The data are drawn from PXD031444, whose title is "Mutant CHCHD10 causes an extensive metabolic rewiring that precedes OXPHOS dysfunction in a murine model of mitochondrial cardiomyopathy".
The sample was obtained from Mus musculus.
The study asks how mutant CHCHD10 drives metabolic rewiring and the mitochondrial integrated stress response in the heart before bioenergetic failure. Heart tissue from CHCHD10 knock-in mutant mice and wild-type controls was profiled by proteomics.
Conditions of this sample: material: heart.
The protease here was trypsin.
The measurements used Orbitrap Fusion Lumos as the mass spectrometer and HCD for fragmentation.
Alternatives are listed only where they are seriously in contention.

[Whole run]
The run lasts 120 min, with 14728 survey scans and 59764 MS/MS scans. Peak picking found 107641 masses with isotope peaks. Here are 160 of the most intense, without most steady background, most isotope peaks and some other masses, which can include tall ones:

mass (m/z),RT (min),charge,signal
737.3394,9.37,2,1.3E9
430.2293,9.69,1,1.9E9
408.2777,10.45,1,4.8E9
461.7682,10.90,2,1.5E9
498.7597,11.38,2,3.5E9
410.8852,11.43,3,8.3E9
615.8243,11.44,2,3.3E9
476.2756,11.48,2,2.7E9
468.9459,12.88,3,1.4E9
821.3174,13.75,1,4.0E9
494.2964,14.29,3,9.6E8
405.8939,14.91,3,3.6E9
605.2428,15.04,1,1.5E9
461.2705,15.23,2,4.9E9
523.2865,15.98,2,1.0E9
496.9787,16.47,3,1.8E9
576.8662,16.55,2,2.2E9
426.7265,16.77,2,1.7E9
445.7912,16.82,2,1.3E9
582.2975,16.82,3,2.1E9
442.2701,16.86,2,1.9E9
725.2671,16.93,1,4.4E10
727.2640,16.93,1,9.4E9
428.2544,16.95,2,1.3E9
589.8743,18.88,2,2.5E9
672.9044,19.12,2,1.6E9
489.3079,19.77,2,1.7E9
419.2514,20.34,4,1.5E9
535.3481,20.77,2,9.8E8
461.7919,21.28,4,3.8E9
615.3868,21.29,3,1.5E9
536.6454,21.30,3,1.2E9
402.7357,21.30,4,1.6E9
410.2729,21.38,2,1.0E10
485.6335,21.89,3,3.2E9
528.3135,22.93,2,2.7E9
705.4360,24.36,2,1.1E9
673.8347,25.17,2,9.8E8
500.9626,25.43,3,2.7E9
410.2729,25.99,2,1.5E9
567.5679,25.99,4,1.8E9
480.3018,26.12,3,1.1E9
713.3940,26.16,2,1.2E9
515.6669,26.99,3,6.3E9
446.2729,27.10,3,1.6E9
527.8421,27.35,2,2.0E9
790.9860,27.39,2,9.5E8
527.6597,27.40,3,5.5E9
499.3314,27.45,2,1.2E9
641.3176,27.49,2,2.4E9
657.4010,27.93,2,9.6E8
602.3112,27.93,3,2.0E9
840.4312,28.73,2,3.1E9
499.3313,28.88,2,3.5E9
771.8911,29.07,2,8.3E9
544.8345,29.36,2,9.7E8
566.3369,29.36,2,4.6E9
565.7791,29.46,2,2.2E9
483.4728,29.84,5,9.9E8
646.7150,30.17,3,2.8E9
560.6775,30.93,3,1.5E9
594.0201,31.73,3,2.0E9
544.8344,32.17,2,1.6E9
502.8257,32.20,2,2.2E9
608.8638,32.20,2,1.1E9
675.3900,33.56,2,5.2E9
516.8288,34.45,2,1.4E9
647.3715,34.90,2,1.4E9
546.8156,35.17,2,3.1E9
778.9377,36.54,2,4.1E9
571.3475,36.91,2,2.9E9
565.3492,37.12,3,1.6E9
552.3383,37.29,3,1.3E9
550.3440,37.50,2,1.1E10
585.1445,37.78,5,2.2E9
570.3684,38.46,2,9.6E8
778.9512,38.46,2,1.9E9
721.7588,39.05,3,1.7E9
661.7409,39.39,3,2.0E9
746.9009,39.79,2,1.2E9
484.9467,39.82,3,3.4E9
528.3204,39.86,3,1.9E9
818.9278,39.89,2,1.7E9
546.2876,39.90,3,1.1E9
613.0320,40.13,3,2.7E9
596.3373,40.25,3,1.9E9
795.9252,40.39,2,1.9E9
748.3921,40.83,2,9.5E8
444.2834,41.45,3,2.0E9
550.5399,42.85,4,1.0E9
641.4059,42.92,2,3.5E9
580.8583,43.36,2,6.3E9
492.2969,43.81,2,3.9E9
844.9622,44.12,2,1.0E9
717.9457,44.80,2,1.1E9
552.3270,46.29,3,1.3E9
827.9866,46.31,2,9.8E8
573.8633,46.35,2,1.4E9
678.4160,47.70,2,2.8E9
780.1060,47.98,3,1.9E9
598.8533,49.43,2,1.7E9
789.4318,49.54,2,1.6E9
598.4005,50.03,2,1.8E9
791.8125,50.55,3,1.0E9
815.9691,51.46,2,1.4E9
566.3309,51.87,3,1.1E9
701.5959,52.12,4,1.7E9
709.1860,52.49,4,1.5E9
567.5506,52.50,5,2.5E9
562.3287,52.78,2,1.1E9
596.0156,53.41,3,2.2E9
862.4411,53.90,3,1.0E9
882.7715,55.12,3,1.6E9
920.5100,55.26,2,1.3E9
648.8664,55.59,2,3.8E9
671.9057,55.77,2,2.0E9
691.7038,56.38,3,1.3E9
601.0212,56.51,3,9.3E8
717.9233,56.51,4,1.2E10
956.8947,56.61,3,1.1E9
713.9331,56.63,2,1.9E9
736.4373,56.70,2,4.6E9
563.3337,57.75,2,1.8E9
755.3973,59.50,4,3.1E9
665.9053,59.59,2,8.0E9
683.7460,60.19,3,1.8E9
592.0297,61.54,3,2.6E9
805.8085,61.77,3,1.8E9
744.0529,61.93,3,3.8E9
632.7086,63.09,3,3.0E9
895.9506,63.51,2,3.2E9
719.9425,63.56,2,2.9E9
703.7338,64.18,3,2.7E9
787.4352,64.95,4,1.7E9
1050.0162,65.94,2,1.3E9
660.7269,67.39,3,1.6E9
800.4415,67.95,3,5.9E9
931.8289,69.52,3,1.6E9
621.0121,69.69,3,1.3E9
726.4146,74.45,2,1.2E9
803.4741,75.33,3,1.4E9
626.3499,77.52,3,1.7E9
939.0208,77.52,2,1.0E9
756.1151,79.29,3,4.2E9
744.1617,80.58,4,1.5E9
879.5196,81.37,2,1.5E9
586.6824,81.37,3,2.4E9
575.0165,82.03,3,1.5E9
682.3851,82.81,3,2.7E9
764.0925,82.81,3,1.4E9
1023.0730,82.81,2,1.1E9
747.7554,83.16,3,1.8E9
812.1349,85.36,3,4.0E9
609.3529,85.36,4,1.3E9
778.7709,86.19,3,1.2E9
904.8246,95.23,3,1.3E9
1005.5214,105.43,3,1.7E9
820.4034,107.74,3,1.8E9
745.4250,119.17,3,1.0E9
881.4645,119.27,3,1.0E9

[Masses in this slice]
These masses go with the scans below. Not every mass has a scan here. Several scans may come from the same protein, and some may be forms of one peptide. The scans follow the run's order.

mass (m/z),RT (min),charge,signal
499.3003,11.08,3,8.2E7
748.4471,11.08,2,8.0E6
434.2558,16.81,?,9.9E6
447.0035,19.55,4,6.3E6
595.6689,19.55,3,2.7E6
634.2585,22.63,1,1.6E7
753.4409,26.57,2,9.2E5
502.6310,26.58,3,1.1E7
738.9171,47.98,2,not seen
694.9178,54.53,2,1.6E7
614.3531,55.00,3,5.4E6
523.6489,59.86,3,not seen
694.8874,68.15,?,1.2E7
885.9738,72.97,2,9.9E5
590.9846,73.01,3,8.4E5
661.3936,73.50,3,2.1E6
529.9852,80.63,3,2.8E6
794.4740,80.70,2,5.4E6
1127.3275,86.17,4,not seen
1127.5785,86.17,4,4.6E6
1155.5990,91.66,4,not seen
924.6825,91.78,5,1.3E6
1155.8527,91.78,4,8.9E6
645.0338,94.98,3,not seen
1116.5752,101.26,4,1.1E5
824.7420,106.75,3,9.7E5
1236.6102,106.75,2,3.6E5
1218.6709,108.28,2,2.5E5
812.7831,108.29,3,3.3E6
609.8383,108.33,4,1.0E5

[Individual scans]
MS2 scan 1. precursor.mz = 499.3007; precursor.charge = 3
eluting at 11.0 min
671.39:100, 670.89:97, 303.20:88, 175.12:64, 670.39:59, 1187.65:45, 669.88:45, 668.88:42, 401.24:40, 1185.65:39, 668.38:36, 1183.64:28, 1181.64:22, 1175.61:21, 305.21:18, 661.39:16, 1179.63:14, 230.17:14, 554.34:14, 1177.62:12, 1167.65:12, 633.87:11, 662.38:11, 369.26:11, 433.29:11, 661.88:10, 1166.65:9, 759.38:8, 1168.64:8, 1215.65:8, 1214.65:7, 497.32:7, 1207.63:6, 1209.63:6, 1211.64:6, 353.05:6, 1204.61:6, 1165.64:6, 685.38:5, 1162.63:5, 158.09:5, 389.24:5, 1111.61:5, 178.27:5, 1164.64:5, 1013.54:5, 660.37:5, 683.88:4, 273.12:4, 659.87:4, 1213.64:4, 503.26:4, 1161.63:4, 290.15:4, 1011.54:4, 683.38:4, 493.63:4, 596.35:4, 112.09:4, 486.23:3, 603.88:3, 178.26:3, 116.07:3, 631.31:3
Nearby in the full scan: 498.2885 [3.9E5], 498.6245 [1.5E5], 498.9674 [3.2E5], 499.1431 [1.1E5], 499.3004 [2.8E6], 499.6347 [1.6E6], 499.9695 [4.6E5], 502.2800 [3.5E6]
Proposed sequence: (tmtpro)-K(tmtpro)QQNVDR, 99%
Fragment annotation: imm(R-NH3) at 112.09; y1-NH3 at 158.09; y1 at 175.12; y2-NH3 at 273.12; y2 at 290.15; whole tag at 305.21; b1(2+) at 369.26; b2(2+) at 433.29; y4-NH3 at 486.23; parent-NH3(3+) at 493.63; b3(2+) at 497.32; y4 at 503.26; b4(2+) at 554.34; b5(2+) at 603.88; y5 at 631.31; b6(2+) at 661.39; y6 at 759.38

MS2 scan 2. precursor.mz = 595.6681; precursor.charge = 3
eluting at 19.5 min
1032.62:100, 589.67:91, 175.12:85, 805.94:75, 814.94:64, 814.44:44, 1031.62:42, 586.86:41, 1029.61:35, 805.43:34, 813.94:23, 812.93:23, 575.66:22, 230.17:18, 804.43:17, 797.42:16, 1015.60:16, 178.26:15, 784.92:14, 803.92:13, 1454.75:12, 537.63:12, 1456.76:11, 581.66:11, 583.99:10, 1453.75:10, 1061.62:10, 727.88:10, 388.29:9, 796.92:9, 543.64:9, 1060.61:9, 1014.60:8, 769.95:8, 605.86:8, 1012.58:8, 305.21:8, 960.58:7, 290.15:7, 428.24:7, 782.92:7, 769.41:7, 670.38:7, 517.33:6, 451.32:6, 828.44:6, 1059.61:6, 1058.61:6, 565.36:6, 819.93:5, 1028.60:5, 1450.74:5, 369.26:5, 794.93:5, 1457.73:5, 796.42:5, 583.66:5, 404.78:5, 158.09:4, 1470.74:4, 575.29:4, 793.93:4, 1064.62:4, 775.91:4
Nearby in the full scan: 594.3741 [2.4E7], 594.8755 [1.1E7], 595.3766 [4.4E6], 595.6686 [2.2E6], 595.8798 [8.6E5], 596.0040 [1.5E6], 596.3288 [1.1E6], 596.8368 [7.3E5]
Proposed sequence: (tmtpro)-K(tmtpro)ASWEERDR, 99%
Fragment annotation: y1-NH3 at 158.09; y1 at 175.12; y2 at 290.15; whole tag at 305.21; b1(2+) at 369.26; b2(2+) at 404.78; y3-H2O at 428.24; y4 at 575.29; parent-H2O(3+) at 589.67; b5(2+) at 605.86; b6(2+) at 670.38; b8-NH3(2+) at 797.42; b8(2+) at 805.94; b4-NH3 at 1064.62

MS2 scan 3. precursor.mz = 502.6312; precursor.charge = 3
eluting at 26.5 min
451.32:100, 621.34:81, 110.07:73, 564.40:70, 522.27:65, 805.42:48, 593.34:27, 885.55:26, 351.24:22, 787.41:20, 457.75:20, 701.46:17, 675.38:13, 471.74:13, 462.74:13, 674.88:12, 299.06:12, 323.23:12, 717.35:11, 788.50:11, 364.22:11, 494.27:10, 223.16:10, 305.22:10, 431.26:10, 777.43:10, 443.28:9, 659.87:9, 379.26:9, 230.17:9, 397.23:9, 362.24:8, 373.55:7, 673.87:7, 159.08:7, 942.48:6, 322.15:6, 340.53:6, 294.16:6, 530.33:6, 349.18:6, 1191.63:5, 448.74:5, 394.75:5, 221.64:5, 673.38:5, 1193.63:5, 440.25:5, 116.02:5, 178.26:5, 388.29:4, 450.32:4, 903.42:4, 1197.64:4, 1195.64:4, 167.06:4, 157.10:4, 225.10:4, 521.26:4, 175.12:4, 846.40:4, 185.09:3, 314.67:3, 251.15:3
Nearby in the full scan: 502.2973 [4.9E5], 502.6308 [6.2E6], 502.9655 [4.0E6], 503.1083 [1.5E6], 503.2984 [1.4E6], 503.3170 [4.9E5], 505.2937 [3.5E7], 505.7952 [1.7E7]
Proposed sequence: (tmtpro)-GC(cam)VPSHIK(tmtpro), 99%
Fragment annotation: imm(H) at 110.07; int PS-CO at 157.10; int PS at 185.09; int HI-CO at 223.16; int SH at 225.10; int HI at 251.15; whole tag at 305.22; int PSH at 322.15; y3(2+) at 351.24; b1 at 362.24; y4(2+) at 394.75; y5(2+) at 443.28; y1 at 451.32; b6-H2O(2+) at 462.74; b6(2+) at 471.74; a2 at 494.27; b2 at 522.27; y2 at 564.40; a3 at 593.34; b3 at 621.34; y3 at 701.46; a5 at 777.43; b5-H2O at 787.41; y4 at 788.50; b5 at 805.42; y5 at 885.55; b6 at 942.48

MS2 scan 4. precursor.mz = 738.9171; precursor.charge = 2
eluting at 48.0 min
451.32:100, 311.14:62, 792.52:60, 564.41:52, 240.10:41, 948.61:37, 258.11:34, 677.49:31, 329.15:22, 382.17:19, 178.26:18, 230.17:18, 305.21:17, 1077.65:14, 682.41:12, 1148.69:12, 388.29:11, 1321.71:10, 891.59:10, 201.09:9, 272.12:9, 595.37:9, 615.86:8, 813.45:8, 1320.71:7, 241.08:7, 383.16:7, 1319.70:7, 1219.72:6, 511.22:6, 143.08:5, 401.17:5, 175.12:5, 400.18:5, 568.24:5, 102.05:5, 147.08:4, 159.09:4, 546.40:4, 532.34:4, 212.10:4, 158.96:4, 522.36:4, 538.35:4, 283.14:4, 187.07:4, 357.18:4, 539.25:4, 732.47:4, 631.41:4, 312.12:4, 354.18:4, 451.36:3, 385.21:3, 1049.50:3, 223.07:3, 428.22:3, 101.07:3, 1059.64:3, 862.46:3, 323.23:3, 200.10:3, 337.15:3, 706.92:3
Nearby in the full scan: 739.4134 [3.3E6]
Proposed sequence: EQAAEGVDLIK(tmtpro), 99%
Fragment annotation: imm(Q) at 101.07; a1 at 102.05; int AA at 143.08; int EG at 187.07; int QA at 200.10; int AE at 201.09; b2-H2O at 240.10; b2-NH3 at 241.08; b2 at 258.11; int AAE at 272.12; whole tag at 305.21; b3-H2O at 311.14; b3-NH3 at 312.12; b3 at 329.15; int AEGV at 357.18; b4-H2O at 382.17; b4-NH3 at 383.16; int GVDL at 385.21; b4 at 400.18; int EGVD at 401.17; y1 at 451.32; b5-H2O at 511.22; y2-H2O at 546.40; y2 at 564.41; b6-H2O at 568.24; y3 at 677.49; y4 at 792.52; y5 at 891.59; y6 at 948.61; y7-H2O at 1059.64; y7 at 1077.65; y8 at 1148.69; y9 at 1219.72

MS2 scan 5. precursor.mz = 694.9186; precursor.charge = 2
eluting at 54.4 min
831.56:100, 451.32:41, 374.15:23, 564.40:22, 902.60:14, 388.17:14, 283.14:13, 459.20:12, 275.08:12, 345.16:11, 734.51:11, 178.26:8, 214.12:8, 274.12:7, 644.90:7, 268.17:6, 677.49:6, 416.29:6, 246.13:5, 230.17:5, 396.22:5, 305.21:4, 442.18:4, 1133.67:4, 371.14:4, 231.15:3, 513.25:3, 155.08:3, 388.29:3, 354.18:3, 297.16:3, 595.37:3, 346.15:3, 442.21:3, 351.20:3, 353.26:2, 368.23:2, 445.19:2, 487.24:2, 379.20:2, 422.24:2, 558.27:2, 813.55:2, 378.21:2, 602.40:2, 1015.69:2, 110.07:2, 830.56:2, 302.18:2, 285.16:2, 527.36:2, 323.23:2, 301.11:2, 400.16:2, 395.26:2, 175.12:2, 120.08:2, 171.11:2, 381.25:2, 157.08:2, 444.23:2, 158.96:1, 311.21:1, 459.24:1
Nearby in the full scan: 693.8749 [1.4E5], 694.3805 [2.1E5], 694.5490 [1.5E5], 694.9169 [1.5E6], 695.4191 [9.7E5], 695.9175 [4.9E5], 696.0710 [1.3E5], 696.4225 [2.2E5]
Proposed sequence: VNC(cam)LAPGLIK(tmtpro), 99%
Fragment annotation: int PG at 155.08; int GL at 171.11; b2 at 214.12; int C(cam)L-CO at 246.13; int PGL at 268.17; int C(cam)L at 274.12; int NC(cam) at 275.08; whole tag at 305.21; int C(cam)LA at 345.16; a3 at 346.15; b3 at 374.15; int PGLI at 381.25; int NC(cam)L at 388.17; y5(2+) at 416.29; int C(cam)LAP at 442.21; y1 at 451.32; int NC(cam)LA at 459.20; a4 at 459.24; b4 at 487.24; b5 at 558.27; y2 at 564.40; y3 at 677.49; y4 at 734.51; y5 at 831.56; y6 at 902.60; y7 at 1015.69

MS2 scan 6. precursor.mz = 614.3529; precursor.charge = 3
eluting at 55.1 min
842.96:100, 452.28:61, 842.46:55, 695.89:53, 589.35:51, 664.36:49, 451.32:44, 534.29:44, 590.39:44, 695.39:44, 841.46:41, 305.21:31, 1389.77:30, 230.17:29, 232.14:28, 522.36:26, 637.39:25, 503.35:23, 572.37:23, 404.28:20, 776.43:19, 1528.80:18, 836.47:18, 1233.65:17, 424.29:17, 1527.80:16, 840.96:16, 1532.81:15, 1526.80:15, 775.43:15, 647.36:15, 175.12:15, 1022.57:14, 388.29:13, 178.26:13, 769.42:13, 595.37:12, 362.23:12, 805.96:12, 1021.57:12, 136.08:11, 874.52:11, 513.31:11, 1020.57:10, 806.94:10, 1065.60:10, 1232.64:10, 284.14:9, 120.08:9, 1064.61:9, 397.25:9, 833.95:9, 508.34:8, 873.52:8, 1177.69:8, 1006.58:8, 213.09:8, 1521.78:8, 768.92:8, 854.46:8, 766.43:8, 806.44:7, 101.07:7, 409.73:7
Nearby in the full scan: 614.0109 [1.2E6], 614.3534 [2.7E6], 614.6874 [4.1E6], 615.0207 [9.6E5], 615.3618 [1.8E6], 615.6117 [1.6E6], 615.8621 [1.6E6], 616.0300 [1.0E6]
Proposed sequence: (tmtpro)-FPDLAAEK(tmtpro)EGR, 99%
Fragment annotation: imm(F) at 120.08; y1 at 175.12; y2 at 232.14; whole tag at 305.21; y4(2+) at 397.25; a1 at 424.29; b1 at 452.28; y8(2+) at 589.35; b3 at 664.36; y10(2+) at 695.39; y10(2+) iso1 at 695.89; y7 at 1064.61; y7 iso1 at 1065.60; y8 at 1177.69; y10 at 1389.77
Likely interfering peptide: (tmtpro)-VVSPWNSEDAK(tmtpro)/3 at m/z 614.01, with y1 at 451.32; b2 at 503.35; y2 at 522.36; b3 at 590.39; y3 at 637.39; y4 at 766.43; b5 at 873.52

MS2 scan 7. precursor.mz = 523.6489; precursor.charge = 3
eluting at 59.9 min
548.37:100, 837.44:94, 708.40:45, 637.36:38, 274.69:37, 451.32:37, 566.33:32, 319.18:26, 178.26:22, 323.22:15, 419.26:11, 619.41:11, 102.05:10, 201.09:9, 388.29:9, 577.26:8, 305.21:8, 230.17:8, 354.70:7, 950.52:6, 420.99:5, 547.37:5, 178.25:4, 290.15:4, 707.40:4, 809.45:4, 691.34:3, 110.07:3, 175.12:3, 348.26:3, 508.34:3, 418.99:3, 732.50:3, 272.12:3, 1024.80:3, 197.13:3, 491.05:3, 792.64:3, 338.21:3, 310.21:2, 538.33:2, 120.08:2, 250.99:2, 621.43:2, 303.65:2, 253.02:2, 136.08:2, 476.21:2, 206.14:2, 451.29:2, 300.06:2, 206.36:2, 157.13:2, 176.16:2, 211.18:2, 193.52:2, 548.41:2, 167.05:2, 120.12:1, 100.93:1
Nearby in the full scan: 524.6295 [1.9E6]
Proposed sequence: (tmtpro)-NFAAELAPK(tmtpro), 99%
Fragment annotation: imm(E) at 102.05; imm(F) at 120.08; int AE at 201.09; int AAE at 272.12; y2(2+) at 274.69; whole tag at 305.21; y3(2+) at 310.21; b1 at 419.26; y1 at 451.32; a2 at 538.33; y2 at 548.37; b2 at 566.33; y3 at 619.41; b3 at 637.36; b4 at 708.40; y4 at 732.50; a5 at 809.45; b5 at 837.44; b6 at 950.52

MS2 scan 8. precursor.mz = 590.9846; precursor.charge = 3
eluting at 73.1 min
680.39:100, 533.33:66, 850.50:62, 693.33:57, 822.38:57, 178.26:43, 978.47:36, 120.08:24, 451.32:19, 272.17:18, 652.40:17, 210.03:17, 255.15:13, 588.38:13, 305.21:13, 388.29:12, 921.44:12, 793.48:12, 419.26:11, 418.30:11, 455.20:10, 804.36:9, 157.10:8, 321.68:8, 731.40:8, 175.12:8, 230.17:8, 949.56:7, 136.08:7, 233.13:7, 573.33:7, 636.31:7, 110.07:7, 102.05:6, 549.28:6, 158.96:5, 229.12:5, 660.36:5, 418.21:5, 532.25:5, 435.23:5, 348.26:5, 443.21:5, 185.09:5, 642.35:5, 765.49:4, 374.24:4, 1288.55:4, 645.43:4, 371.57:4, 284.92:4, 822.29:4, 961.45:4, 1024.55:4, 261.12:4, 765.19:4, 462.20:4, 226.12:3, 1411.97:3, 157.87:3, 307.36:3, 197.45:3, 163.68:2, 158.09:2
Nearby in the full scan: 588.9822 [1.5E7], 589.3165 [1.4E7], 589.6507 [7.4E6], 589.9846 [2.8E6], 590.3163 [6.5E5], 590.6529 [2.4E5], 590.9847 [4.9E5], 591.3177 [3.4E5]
Proposed sequence: (tmtpro)-LDFIGVEGSNYPR, 99%
Fragment annotation: imm(E) at 102.05; imm(F) at 120.08; imm(Y) at 136.08; int GV at 157.10; y1-NH3 at 158.09; y1 at 175.12; int VE at 229.12; int YP-CO at 233.13; y2-NH3 at 255.15; int YP at 261.12; y2 at 272.17; whole tag at 305.21; y3-NH3 at 418.21; b1 at 418.30; y3 at 435.23; int SNYP at 462.20; y4-NH3 at 532.25; b2 at 533.33; y4 at 549.28; y5 at 636.31; a3 at 652.40; b3 at 680.39; y6 at 693.33; a4 at 765.49; b4 at 793.48; y7-H2O at 804.36; y7 at 822.38; b5 at 850.50; y8 at 921.44; b6 at 949.56; y9 at 978.47

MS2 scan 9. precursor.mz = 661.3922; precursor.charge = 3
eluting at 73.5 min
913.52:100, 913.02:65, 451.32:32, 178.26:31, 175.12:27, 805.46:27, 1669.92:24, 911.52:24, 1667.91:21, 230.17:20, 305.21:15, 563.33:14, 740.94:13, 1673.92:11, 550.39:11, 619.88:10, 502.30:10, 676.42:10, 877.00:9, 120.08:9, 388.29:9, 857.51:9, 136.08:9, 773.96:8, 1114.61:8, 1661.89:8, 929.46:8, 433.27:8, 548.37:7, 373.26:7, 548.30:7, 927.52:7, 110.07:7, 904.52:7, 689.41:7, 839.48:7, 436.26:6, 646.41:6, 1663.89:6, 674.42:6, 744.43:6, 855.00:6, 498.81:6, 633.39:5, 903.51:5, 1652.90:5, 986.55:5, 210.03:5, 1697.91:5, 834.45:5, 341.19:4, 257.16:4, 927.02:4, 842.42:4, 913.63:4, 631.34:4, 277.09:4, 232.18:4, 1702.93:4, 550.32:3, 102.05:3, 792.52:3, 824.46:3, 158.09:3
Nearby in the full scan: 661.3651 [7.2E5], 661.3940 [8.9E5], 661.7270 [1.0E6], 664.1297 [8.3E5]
Proposed sequence: (tmtpro)-MK(tmtpro)QEILEEVVR, 99%
Fragment annotation: imm(E) at 102.05; y1-NH3 at 158.09; y1 at 175.12; y2-NH3 at 257.16; whole tag at 305.21; y3 at 373.26; b1 at 436.26; b3(2+) at 498.81; y4 at 502.30; b4(2+) at 563.33; b5(2+) at 619.88; y5 at 631.34; b6(2+) at 676.42; b7(2+) at 740.94; y6 at 744.43; y10(2+) at 773.96; b8(2+) at 805.46; b9(2+) at 855.00; y7 at 857.51; y8 at 986.55; y9 at 1114.61

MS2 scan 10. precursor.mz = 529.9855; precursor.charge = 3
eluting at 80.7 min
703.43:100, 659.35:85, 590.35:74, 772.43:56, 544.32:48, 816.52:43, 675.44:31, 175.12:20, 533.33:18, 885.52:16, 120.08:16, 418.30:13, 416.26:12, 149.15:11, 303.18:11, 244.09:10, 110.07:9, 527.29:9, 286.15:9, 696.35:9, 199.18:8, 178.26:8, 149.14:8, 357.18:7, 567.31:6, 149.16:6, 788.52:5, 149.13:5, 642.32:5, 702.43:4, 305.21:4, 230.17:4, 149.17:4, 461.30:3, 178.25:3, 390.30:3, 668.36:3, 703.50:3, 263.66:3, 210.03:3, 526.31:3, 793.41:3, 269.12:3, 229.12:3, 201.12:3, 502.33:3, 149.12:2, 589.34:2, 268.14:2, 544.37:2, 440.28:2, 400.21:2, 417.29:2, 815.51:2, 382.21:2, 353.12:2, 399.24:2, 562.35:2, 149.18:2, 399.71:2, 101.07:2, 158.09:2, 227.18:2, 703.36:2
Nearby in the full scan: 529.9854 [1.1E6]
Proposed sequence: (tmtpro)-IDGLLIDQIQR, 99%
Fragment annotation: imm(Q) at 101.07; y1-NH3 at 158.09; y1 at 175.12; int LL-CO at 199.18; int ID-CO at 201.12; int LL at 227.18; int ID at 229.12; int DQ at 244.09; y2-NH3 at 286.15; y2 at 303.18; whole tag at 305.21; int IDQ at 357.18; a1 at 390.30; y3-NH3 at 399.24; y3 at 416.26; b1 at 418.30; y4-H2O at 526.31; y4-NH3 at 527.29; b2 at 533.33; y4 at 544.32; a3 at 562.35; b3 at 590.35; y5-NH3 at 642.32; y5 at 659.35; a4 at 675.44; b4 at 703.43; y6 at 772.43; a5 at 788.52; b5 at 816.52; y7 at 885.52

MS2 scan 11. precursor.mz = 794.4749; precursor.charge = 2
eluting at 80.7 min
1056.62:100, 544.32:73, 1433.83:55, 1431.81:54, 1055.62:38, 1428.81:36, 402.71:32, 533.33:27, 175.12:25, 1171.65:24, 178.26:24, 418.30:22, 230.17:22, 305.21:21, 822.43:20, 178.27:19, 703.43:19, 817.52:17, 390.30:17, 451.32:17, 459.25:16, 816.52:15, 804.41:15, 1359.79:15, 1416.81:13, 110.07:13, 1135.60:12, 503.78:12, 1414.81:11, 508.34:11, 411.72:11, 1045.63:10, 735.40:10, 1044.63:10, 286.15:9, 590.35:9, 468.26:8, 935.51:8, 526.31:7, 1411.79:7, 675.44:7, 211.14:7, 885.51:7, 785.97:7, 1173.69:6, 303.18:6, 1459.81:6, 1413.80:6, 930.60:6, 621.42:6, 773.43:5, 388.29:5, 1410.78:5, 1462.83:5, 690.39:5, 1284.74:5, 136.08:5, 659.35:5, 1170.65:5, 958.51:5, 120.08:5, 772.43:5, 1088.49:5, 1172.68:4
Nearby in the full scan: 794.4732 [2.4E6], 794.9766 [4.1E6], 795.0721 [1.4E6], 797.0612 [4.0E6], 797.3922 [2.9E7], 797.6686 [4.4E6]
The same neutral mass as scan 10, at another charge and at about the same time. Shared peaks include that scan's b4, b5, y1, y2, y4, y5, y6 and y7.
Proposed sequence: (tmtpro)-IDGLLIDQIQR, 99%
Fragment annotation: y1 at 175.12; y2-NH3 at 286.15; y2 at 303.18; whole tag at 305.21; a1 at 390.30; b1 at 418.30; y4-H2O at 526.31; b2 at 533.33; y4 at 544.32; b3 at 590.35; y5 at 659.35; a4 at 675.44; b4 at 703.43; y6 at 772.43; b5 at 816.52; y7 at 885.51; b7 at 1044.63; b7 iso1 at 1045.63; y9 at 1055.62; y10 at 1170.65; b8 at 1172.68

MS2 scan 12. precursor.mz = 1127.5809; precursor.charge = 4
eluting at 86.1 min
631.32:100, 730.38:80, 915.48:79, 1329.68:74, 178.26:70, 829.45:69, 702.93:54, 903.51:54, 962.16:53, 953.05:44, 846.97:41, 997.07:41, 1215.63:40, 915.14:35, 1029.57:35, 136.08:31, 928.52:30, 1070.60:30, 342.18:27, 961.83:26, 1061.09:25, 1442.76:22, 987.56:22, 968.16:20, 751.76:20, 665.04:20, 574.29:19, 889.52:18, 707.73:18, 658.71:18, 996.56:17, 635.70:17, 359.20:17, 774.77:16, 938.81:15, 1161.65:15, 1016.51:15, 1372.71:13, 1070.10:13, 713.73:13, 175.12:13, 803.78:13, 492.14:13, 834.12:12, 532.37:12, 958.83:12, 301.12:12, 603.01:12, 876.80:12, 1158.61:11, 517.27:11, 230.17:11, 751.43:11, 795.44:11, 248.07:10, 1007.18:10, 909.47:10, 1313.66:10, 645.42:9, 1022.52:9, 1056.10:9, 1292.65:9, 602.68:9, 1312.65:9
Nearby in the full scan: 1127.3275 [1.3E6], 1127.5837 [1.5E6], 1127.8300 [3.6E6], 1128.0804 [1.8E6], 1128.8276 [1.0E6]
Proposed sequence: (tmtpro)-RLGK(tmtpro)PEDC(cam)AGIVSFLC(cam)SEDASYINGETVVVGGGTPSR with an M+1 precursor, 99%
Fragment annotation: imm(Y) at 136.08; y1 at 175.12; int C(cam)S at 248.07; int NGE at 301.12; y3-NH3 at 342.18; y3 at 359.20; int C(cam)SED at 492.14; y5 at 517.27; b4(2+) at 532.37; y6 at 574.29; b11(3+) at 602.68; b11(3+) iso1 at 603.01; y7 at 631.32; b12(3+) at 635.70; b6(2+) at 645.42; b7(2+) at 702.93; b14(3+) at 713.73; y8 at 730.38; b15(3+) at 751.43; b15(3+) iso1 at 751.76; y9 at 829.45; b10(2+) at 846.97; b18(3+) at 876.80; b11(2+) at 903.51; b19(3+) at 915.14; b19(3+) iso1 at 915.48; y10 at 928.52; b20(3+) at 938.81; b12(2+) at 953.05; b13-H2O(2+) at 987.56; b13(2+) at 996.56; b13(2+) iso1 at 997.07; y11 at 1029.57; b14-H2O(2+) at 1061.09; b14(2+) at 1070.10; b14(2+) iso1 at 1070.60; y12 at 1158.61; y13 at 1215.63; y14-NH3 at 1312.65; y14-NH3 iso1 at 1313.66; y14 at 1329.68; y15 at 1442.76

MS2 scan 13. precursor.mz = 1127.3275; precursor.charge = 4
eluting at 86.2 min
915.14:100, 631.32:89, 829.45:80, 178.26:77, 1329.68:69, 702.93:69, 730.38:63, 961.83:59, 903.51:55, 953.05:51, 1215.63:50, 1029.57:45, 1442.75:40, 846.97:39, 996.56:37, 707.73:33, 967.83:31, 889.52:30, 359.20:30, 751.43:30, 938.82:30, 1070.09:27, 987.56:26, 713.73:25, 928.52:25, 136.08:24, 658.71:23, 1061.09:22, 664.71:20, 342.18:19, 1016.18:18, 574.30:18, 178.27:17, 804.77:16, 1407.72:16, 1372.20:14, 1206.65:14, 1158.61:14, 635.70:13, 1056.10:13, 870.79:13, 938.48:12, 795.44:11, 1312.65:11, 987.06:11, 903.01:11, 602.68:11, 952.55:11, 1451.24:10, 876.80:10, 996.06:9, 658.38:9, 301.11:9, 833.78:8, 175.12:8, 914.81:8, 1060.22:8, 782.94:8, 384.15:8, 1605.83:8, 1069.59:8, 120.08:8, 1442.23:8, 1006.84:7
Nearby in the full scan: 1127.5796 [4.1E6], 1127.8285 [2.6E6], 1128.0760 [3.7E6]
Proposed sequence: (tmtpro)-RLGK(tmtpro)PEDC(cam)AGIVSFLC(cam)SEDASYINGETVVVGGGTPSR, 99%
Fragment annotation: imm(F) at 120.08; imm(Y) at 136.08; y1 at 175.12; int NGE at 301.11; y3-NH3 at 342.18; y3 at 359.20; y6 at 574.30; b11(3+) at 602.68; y7 at 631.32; b12(3+) at 635.70; b13(3+) at 664.71; b7(2+) at 702.93; b14(3+) at 713.73; y8 at 730.38; b15(3+) at 751.43; b8(2+) at 782.94; b16(3+) at 804.77; y9 at 829.45; b17(3+) at 833.78; b10(2+) at 846.97; b18(3+) at 876.80; b11(2+) at 903.51; b19(3+) at 915.14; y10 at 928.52; b20(3+) at 938.82; b12(2+) at 953.05; b21(3+) at 967.83; b13-H2O(2+) at 987.56; b13(2+) at 996.56; y11 at 1029.57; b14-H2O(2+) at 1061.09; b14(2+) at 1070.09; y12 at 1158.61; b16(2+) at 1206.65; y13 at 1215.63; y14-NH3 at 1312.65; y14 at 1329.68; b19(2+) at 1372.20; b20(2+) at 1407.72; b21-H2O(2+) at 1442.23; y15 at 1442.75; b21(2+) at 1451.24; y16 at 1605.83

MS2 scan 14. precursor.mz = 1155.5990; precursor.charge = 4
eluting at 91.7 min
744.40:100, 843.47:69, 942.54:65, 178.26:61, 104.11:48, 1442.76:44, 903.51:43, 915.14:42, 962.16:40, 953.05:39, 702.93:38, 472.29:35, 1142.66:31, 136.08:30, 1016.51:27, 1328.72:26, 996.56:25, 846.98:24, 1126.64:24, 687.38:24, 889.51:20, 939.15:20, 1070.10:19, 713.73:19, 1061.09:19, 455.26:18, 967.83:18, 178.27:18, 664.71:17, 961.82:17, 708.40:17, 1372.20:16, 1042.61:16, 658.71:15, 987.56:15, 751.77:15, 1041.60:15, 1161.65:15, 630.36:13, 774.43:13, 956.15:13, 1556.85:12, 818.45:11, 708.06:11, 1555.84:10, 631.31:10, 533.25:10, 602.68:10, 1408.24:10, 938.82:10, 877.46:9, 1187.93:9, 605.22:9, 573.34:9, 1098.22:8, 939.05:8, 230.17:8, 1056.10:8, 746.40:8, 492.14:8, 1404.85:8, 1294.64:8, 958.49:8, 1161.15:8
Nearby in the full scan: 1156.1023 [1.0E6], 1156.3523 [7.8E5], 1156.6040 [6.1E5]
Against scan 13, the neutral mass is about 113.09 Da heavier. Recurring here: that scan's b13(2+), b13(3+), b14(2+), b14(3+), b19(2+), b19(3+), b20(3+) and b21(3+). Shifted by that mass: scan 13's y3 to 472.29 (y4 here), y6 to 687.38 (y7 here), y7 to 744.40 (y8 here), y8 to 843.47 (y9 here), y9 to 942.54 (y10 here).
Proposed sequence: (tmtpro)-RLGK(tmtpro)PEDC(cam)AGIVSFLC(cam)SEDASYINGETVVVGGGTPSRL, 99%
Fragment annotation: imm(Y) at 136.08; y4-NH3 at 455.26; y4 at 472.29; int C(cam)SED at 492.14; y5 at 573.34; b11(3+) at 602.68; y6 at 630.36; b13(3+) at 664.71; y7 at 687.38; b7(2+) at 702.93; b14(3+) at 713.73; y8 at 744.40; b8-NH3(2+) at 774.43; b9(2+) at 818.45; y9 at 843.47; b10(2+) at 846.98; b11(2+) at 903.51; b19(3+) at 915.14; b20(3+) at 938.82; b20(3+) iso1 at 939.15; y10 at 942.54; b12(2+) at 953.05; b21(3+) at 967.83; b13-H2O(2+) at 987.56; b13(2+) at 996.56; y11 at 1041.60; y11 iso1 at 1042.61; b14-H2O(2+) at 1061.09; b14(2+) at 1070.10; b15(2+) at 1126.64; y12 at 1142.66; y14 at 1328.72; b19(2+) at 1372.20; b7 at 1404.85; y15 at 1442.76; y16 at 1555.84; y16 iso1 at 1556.85

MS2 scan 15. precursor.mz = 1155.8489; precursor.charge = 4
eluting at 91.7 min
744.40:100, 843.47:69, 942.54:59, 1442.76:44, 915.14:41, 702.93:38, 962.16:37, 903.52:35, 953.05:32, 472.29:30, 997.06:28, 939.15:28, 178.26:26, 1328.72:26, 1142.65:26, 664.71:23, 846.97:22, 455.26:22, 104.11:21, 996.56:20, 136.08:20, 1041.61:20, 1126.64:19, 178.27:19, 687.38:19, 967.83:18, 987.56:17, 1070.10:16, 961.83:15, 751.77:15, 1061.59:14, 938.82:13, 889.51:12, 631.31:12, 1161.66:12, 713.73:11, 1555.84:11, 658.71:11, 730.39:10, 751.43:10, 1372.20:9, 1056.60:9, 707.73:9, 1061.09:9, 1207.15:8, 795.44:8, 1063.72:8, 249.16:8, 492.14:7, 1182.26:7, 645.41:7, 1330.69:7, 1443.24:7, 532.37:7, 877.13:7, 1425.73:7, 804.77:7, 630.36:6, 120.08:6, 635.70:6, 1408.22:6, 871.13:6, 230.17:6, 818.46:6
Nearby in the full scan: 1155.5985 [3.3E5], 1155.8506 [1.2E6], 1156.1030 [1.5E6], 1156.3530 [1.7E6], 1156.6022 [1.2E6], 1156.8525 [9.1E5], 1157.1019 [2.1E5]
Proposed sequence: (tmtpro)-RLGK(tmtpro)PEDC(cam)AGIVSFLC(cam)SEDASYINGETVVVGGGTPSRL with an M+1 precursor, 95%
Fragment annotation: imm(F) at 120.08; imm(Y) at 136.08; y4-NH3 at 455.26; y4 at 472.29; int C(cam)SED at 492.14; b4(2+) at 532.37; y6 at 630.36; b12(3+) at 635.70; b6(2+) at 645.41; b13(3+) at 664.71; y7 at 687.38; b7(2+) at 702.93; b14(3+) at 713.73; y8 at 744.40; b15(3+) at 751.43; b15(3+) iso1 at 751.77; b16(3+) at 804.77; b9(2+) at 818.46; y9 at 843.47; b10(2+) at 846.97; b11(2+) at 903.52; b19(3+) at 915.14; b20(3+) at 938.82; y10 at 942.54; b12(2+) at 953.05; b21(3+) at 967.83; b13-H2O(2+) at 987.56; b13(2+) at 996.56; b13(2+) iso1 at 997.06; y11 at 1041.61; b14-H2O(2+) at 1061.09; b14-NH3(2+) at 1061.59; b4 at 1063.72; b14(2+) at 1070.10; b15(2+) at 1126.64; y12 at 1142.65; y14 at 1328.72; b32(3+) at 1330.69; b19(2+) at 1372.20; y15-NH3 at 1425.73; y15 at 1442.76; y16 at 1555.84

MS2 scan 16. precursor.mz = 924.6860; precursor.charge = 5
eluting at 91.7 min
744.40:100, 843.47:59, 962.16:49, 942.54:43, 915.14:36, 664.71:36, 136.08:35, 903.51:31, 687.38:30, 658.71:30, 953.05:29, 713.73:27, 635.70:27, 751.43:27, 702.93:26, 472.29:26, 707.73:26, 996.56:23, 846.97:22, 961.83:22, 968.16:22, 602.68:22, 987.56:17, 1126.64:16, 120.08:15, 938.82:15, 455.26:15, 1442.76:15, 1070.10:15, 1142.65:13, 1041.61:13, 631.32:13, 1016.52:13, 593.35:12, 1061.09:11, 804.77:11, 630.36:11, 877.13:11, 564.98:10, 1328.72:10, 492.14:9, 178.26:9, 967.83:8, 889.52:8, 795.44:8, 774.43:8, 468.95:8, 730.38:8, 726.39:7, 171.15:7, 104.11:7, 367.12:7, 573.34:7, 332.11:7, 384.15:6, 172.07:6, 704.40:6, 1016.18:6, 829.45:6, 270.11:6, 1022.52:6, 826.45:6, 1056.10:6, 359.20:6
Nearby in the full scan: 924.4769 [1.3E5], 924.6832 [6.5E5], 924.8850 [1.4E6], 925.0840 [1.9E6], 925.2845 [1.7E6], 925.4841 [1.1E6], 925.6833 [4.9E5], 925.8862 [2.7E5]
Same neutral mass as scan 14, at another charge and at about the same time. The peaks in common include that scan's y7, y8, y9, y10, y11, y12, y14 and y15.
Proposed sequence: (tmtpro)-RLGK(tmtpro)PEDC(cam)AGIVSFLC(cam)SEDASYINGETVVVGGGTPSRL, 99%
Fragment annotation: imm(F) at 120.08; imm(Y) at 136.08; int NG at 172.07; int SED at 332.11; y4-NH3 at 455.26; b7(3+) at 468.95; y4 at 472.29; int C(cam)SED at 492.14; b10(3+) at 564.98; y5 at 573.34; b11(3+) at 602.68; y6 at 630.36; b12(3+) at 635.70; b13(3+) at 664.71; y7 at 687.38; b7(2+) at 702.93; b14(3+) at 713.73; y8-H2O at 726.39; y8 at 744.40; b15(3+) at 751.43; b8-NH3(2+) at 774.43; b16(3+) at 804.77; y9 at 843.47; b10(2+) at 846.97; b11(2+) at 903.51; b19(3+) at 915.14; b20(3+) at 938.82; y10 at 942.54; b12(2+) at 953.05; b21(3+) at 967.83; b21(3+) iso1 at 968.16; b13-H2O(2+) at 987.56; b13(2+) at 996.56; y11 at 1041.61; b14-H2O(2+) at 1061.09; b14(2+) at 1070.10; b15(2+) at 1126.64; y12 at 1142.65; y14 at 1328.72; y15 at 1442.76

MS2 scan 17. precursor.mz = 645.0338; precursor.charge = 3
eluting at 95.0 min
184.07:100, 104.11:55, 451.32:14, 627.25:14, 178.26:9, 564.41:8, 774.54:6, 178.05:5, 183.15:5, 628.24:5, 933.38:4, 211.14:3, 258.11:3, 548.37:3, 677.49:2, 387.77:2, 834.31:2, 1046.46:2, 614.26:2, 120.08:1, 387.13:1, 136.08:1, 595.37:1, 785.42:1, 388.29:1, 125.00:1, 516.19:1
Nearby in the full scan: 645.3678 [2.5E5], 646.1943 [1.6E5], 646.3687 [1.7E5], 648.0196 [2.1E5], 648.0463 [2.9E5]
Proposed sequence: FGDPEC(cam)QVILPLLK(tmtpro), 99%
Fragment annotation: imm(F) at 120.08; y4(2+) at 387.77; y1 at 451.32; y2 at 564.41; y3 at 677.49; y4 at 774.54; b7 at 834.31; b8 at 933.38; b9 at 1046.46

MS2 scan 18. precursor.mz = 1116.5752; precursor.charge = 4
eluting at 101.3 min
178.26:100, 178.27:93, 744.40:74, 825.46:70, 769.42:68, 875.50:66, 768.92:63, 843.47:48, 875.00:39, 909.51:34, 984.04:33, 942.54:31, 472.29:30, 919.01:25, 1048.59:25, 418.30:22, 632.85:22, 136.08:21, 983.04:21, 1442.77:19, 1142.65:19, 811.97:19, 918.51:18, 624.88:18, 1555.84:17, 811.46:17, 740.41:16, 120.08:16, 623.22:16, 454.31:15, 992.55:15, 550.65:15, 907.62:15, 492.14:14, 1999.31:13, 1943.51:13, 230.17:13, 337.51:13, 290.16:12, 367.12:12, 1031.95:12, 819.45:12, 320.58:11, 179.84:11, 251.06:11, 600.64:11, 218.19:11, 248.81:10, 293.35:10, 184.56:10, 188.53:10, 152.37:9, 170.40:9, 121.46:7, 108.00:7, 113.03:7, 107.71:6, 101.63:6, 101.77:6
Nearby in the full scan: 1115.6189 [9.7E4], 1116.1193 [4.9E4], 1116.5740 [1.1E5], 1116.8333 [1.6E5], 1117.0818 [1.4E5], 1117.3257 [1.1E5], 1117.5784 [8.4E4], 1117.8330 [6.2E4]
Against scan 14, this peptide measures about 156.10 Da lighter. Shared peaks include that scan's y4, y8, y9, y10, y12, y15 and y16. Shifted by that mass, divided by the ion's charge: scan 14's b7(2+) to 624.88 (b6(2+) here), b9(2+) to 740.41 (b8(2+) here), b10(2+) to 768.92 (b9(2+) here), b11(2+) to 825.46 (b10(2+) here), b12(2+) to 875.00 (b11(2+) here).
Proposed sequence: (tmtpro)-LGK(tmtpro)PEDC(cam)AGIVSFLC(cam)SEDASYINGETVVVGGGTPSRL, 90%
Fragment annotation: imm(F) at 120.08; imm(Y) at 136.08; b1 at 418.30; b3(2+) at 454.31; y4 at 472.29; int C(cam)SED at 492.14; b6(2+) at 624.88; b8(2+) at 740.41; y8 at 744.40; b9(2+) at 768.92; y16-H2O(2+) at 769.42; b10(2+) at 825.46; y9 at 843.47; b11(2+) at 875.00; b11(2+) iso1 at 875.50; b3 at 907.62; b12-H2O(2+) at 909.51; b12(2+) at 918.51; b12(2+) iso1 at 919.01; y10 at 942.54; b13-H2O(2+) at 983.04; b14(2+) at 1048.59; y12 at 1142.65; y15 at 1442.77; y16 at 1555.84

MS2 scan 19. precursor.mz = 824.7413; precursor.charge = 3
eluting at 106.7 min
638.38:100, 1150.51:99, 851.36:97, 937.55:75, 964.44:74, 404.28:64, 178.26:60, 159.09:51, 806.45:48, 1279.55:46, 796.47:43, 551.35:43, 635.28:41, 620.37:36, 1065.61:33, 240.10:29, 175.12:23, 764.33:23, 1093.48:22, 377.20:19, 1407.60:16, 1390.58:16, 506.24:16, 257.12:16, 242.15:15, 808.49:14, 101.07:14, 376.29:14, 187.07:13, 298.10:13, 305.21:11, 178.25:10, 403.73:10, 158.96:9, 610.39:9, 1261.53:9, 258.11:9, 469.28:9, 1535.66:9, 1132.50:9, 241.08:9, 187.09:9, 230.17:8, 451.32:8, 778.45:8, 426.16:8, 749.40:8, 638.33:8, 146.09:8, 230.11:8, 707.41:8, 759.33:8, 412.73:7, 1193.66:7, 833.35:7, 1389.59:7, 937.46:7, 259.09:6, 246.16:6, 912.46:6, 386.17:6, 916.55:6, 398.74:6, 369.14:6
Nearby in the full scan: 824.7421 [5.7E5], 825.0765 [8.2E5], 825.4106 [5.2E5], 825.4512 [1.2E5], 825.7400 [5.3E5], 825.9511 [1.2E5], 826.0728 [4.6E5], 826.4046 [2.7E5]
Proposed sequence: (tmtpro)-VFSWLQQEGELSEEEMAR, 99%
Fragment annotation: imm(Q) at 101.07; imm(W) at 159.09; y1 at 175.12; int EG at 187.07; int QE-CO at 230.11; int QE-H2O at 240.10; int EE-H2O at 241.08; int LQ at 242.15; y2 at 246.16; int QQ at 257.12; int QE at 258.11; int EE at 259.09; whole tag at 305.21; a1 at 376.29; y3 at 377.20; int QQE at 386.17; b1 at 404.28; y4 at 506.24; b2 at 551.35; a3 at 610.39; b3-H2O at 620.37; y5 at 635.28; b3 at 638.38; y13-H2O(2+) at 759.33; y6 at 764.33; b4-H2O at 806.45; y7-H2O at 833.35; y7 at 851.36; b5 at 937.55; y8 at 964.44; b6 at 1065.61; y9 at 1093.48; y10-H2O at 1132.50; y10 at 1150.51; b7 at 1193.66; y11-H2O at 1261.53; y11 at 1279.55; y12-H2O at 1389.59; y12-NH3 at 1390.58; y12 at 1407.60; y13 at 1535.66

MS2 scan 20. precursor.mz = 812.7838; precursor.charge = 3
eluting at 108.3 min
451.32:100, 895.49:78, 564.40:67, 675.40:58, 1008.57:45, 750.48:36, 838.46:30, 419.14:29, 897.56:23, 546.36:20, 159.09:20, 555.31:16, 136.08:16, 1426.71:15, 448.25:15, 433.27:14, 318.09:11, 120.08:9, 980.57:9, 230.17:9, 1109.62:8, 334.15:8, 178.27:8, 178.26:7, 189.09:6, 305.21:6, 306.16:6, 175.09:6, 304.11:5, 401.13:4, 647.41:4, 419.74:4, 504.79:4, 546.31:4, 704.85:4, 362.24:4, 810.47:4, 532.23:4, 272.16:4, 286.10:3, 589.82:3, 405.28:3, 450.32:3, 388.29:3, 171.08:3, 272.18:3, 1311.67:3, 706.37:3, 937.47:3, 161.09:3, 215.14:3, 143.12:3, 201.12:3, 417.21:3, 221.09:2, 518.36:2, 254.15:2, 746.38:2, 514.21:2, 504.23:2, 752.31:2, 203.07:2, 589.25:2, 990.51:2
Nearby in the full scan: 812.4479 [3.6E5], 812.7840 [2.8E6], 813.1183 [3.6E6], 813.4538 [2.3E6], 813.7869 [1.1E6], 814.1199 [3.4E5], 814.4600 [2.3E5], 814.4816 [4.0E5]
Proposed sequence: (tmtpro)-GALEYGITSDDIFWLK(tmtpro), 99%
Fragment annotation: imm(F) at 120.08; imm(Y) at 136.08; imm(W) at 159.09; int TS-CO at 161.09; int TS-H2O at 171.08; int TS at 189.09; int SD at 203.07; int IT at 215.14; int YG at 221.09; int GIT-H2O at 254.15; int GIT at 272.16; int TSD-H2O at 286.10; int TSD at 304.11; whole tag at 305.21; int FW-CO at 306.16; int SDD at 318.09; int FW at 334.15; b1 at 362.24; a2 at 405.28; int TSDD at 419.14; b2 at 433.27; y1 at 451.32; a3 at 518.36; b3 at 546.36; y2 at 564.40; a4 at 647.41; b4 at 675.40; y9-NH3(2+) at 706.37; y3 at 750.48; a5 at 810.47; b5 at 838.46; b6 at 895.49; y4 at 897.56; a7 at 980.57; b7 at 1008.57; b8 at 1109.62; b10 at 1311.67; b11 at 1426.71

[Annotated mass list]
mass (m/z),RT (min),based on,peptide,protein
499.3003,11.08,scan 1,(tmtpro)-K(tmtpro)QQNVDR,Dhrs4
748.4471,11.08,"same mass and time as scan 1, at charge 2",(tmtpro)-K(tmtpro)QQNVDR,Dhrs4
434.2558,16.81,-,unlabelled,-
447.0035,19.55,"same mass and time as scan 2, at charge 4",(tmtpro)-K(tmtpro)ASWEERDR,Mrps22
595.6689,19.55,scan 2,(tmtpro)-K(tmtpro)ASWEERDR,Mrps22
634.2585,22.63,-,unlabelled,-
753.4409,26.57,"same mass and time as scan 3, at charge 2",(tmtpro)-GC(cam)VPSHIK(tmtpro),Txnrd2
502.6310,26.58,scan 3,(tmtpro)-GC(cam)VPSHIK(tmtpro),Txnrd2
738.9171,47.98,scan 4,EQAAEGVDLIK(tmtpro),Mrps22
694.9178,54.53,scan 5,VNC(cam)LAPGLIK(tmtpro),Dhrs4
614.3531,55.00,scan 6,(tmtpro)-FPDLAAEK(tmtpro)EGR,Ccdc25
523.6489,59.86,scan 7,(tmtpro)-NFAAELAPK(tmtpro),Dhrs4
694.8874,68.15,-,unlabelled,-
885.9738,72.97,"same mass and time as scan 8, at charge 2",(tmtpro)-LDFIGVEGSNYPR,Ubap2l
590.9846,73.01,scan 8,(tmtpro)-LDFIGVEGSNYPR,Ubap2l
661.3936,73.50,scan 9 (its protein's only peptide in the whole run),(tmtpro)-MK(tmtpro)QEILEEVVR,Evl (rests on one peptide)
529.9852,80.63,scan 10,(tmtpro)-IDGLLIDQIQR,Mrps22
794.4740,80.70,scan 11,(tmtpro)-IDGLLIDQIQR,Mrps22
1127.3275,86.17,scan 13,(tmtpro)-RLGK(tmtpro)PEDC(cam)AGIVSFLC(cam)SEDASYINGETVVVGGGTPSR,Dhrs4
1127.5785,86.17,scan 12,(tmtpro)-RLGK(tmtpro)PEDC(cam)AGIVSFLC(cam)SEDASYINGETVVVGGGTPSR with an M+1 precursor,Dhrs4
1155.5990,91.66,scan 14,(tmtpro)-RLGK(tmtpro)PEDC(cam)AGIVSFLC(cam)SEDASYINGETVVVGGGTPSRL,Dhrs4
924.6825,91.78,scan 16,(tmtpro)-RLGK(tmtpro)PEDC(cam)AGIVSFLC(cam)SEDASYINGETVVVGGGTPSRL,Dhrs4
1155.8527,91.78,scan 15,(tmtpro)-RLGK(tmtpro)PEDC(cam)AGIVSFLC(cam)SEDASYINGETVVVGGGTPSRL with an M+1 precursor,Dhrs4
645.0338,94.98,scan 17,FGDPEC(cam)QVILPLLK(tmtpro),Gart
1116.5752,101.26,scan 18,(tmtpro)-LGK(tmtpro)PEDC(cam)AGIVSFLC(cam)SEDASYINGETVVVGGGTPSRL,Dhrs4
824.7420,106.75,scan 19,(tmtpro)-VFSWLQQEGELSEEEMAR,Gart
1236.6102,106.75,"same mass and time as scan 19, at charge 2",(tmtpro)-VFSWLQQEGELSEEEMAR,Gart
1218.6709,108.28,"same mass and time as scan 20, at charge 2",(tmtpro)-GALEYGITSDDIFWLK(tmtpro),Txnrd2
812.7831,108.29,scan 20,(tmtpro)-GALEYGITSDDIFWLK(tmtpro),Txnrd2
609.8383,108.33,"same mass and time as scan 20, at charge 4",(tmtpro)-GALEYGITSDDIFWLK(tmtpro),Txnrd2

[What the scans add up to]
- Scans 1, 5, 7, 12, 13, 14, 15, 16 and 18: 6 peptides of Dehydrogenase/reductase SDR family member 4 (Dhrs4, Q99LB2). These scans cover residues 66-72, 196-204, 208-217 and 242-279 of its 279 residues.
- Scans 2, 4, 10 and 11: 3 peptides of Small ribosomal subunit protein mS22 (Mrps22, Q9CXW2). These scans cover residues 182-190, 280-290 and 318-328 of its 359 residues.
- Scans 3 and 20: 2 peptides of Thioredoxin reductase 2, mitochondrial (Txnrd2, Q9JLT4). These scans cover residues 200-215 and 278-285 of its 524 residues.
- Scans 17 and 19: 2 peptides of Trifunctional purine biosynthetic protein adenosine-3 (Gart, Q64737). These scans cover residues 293-306 and 712-729 of its 1010 residues.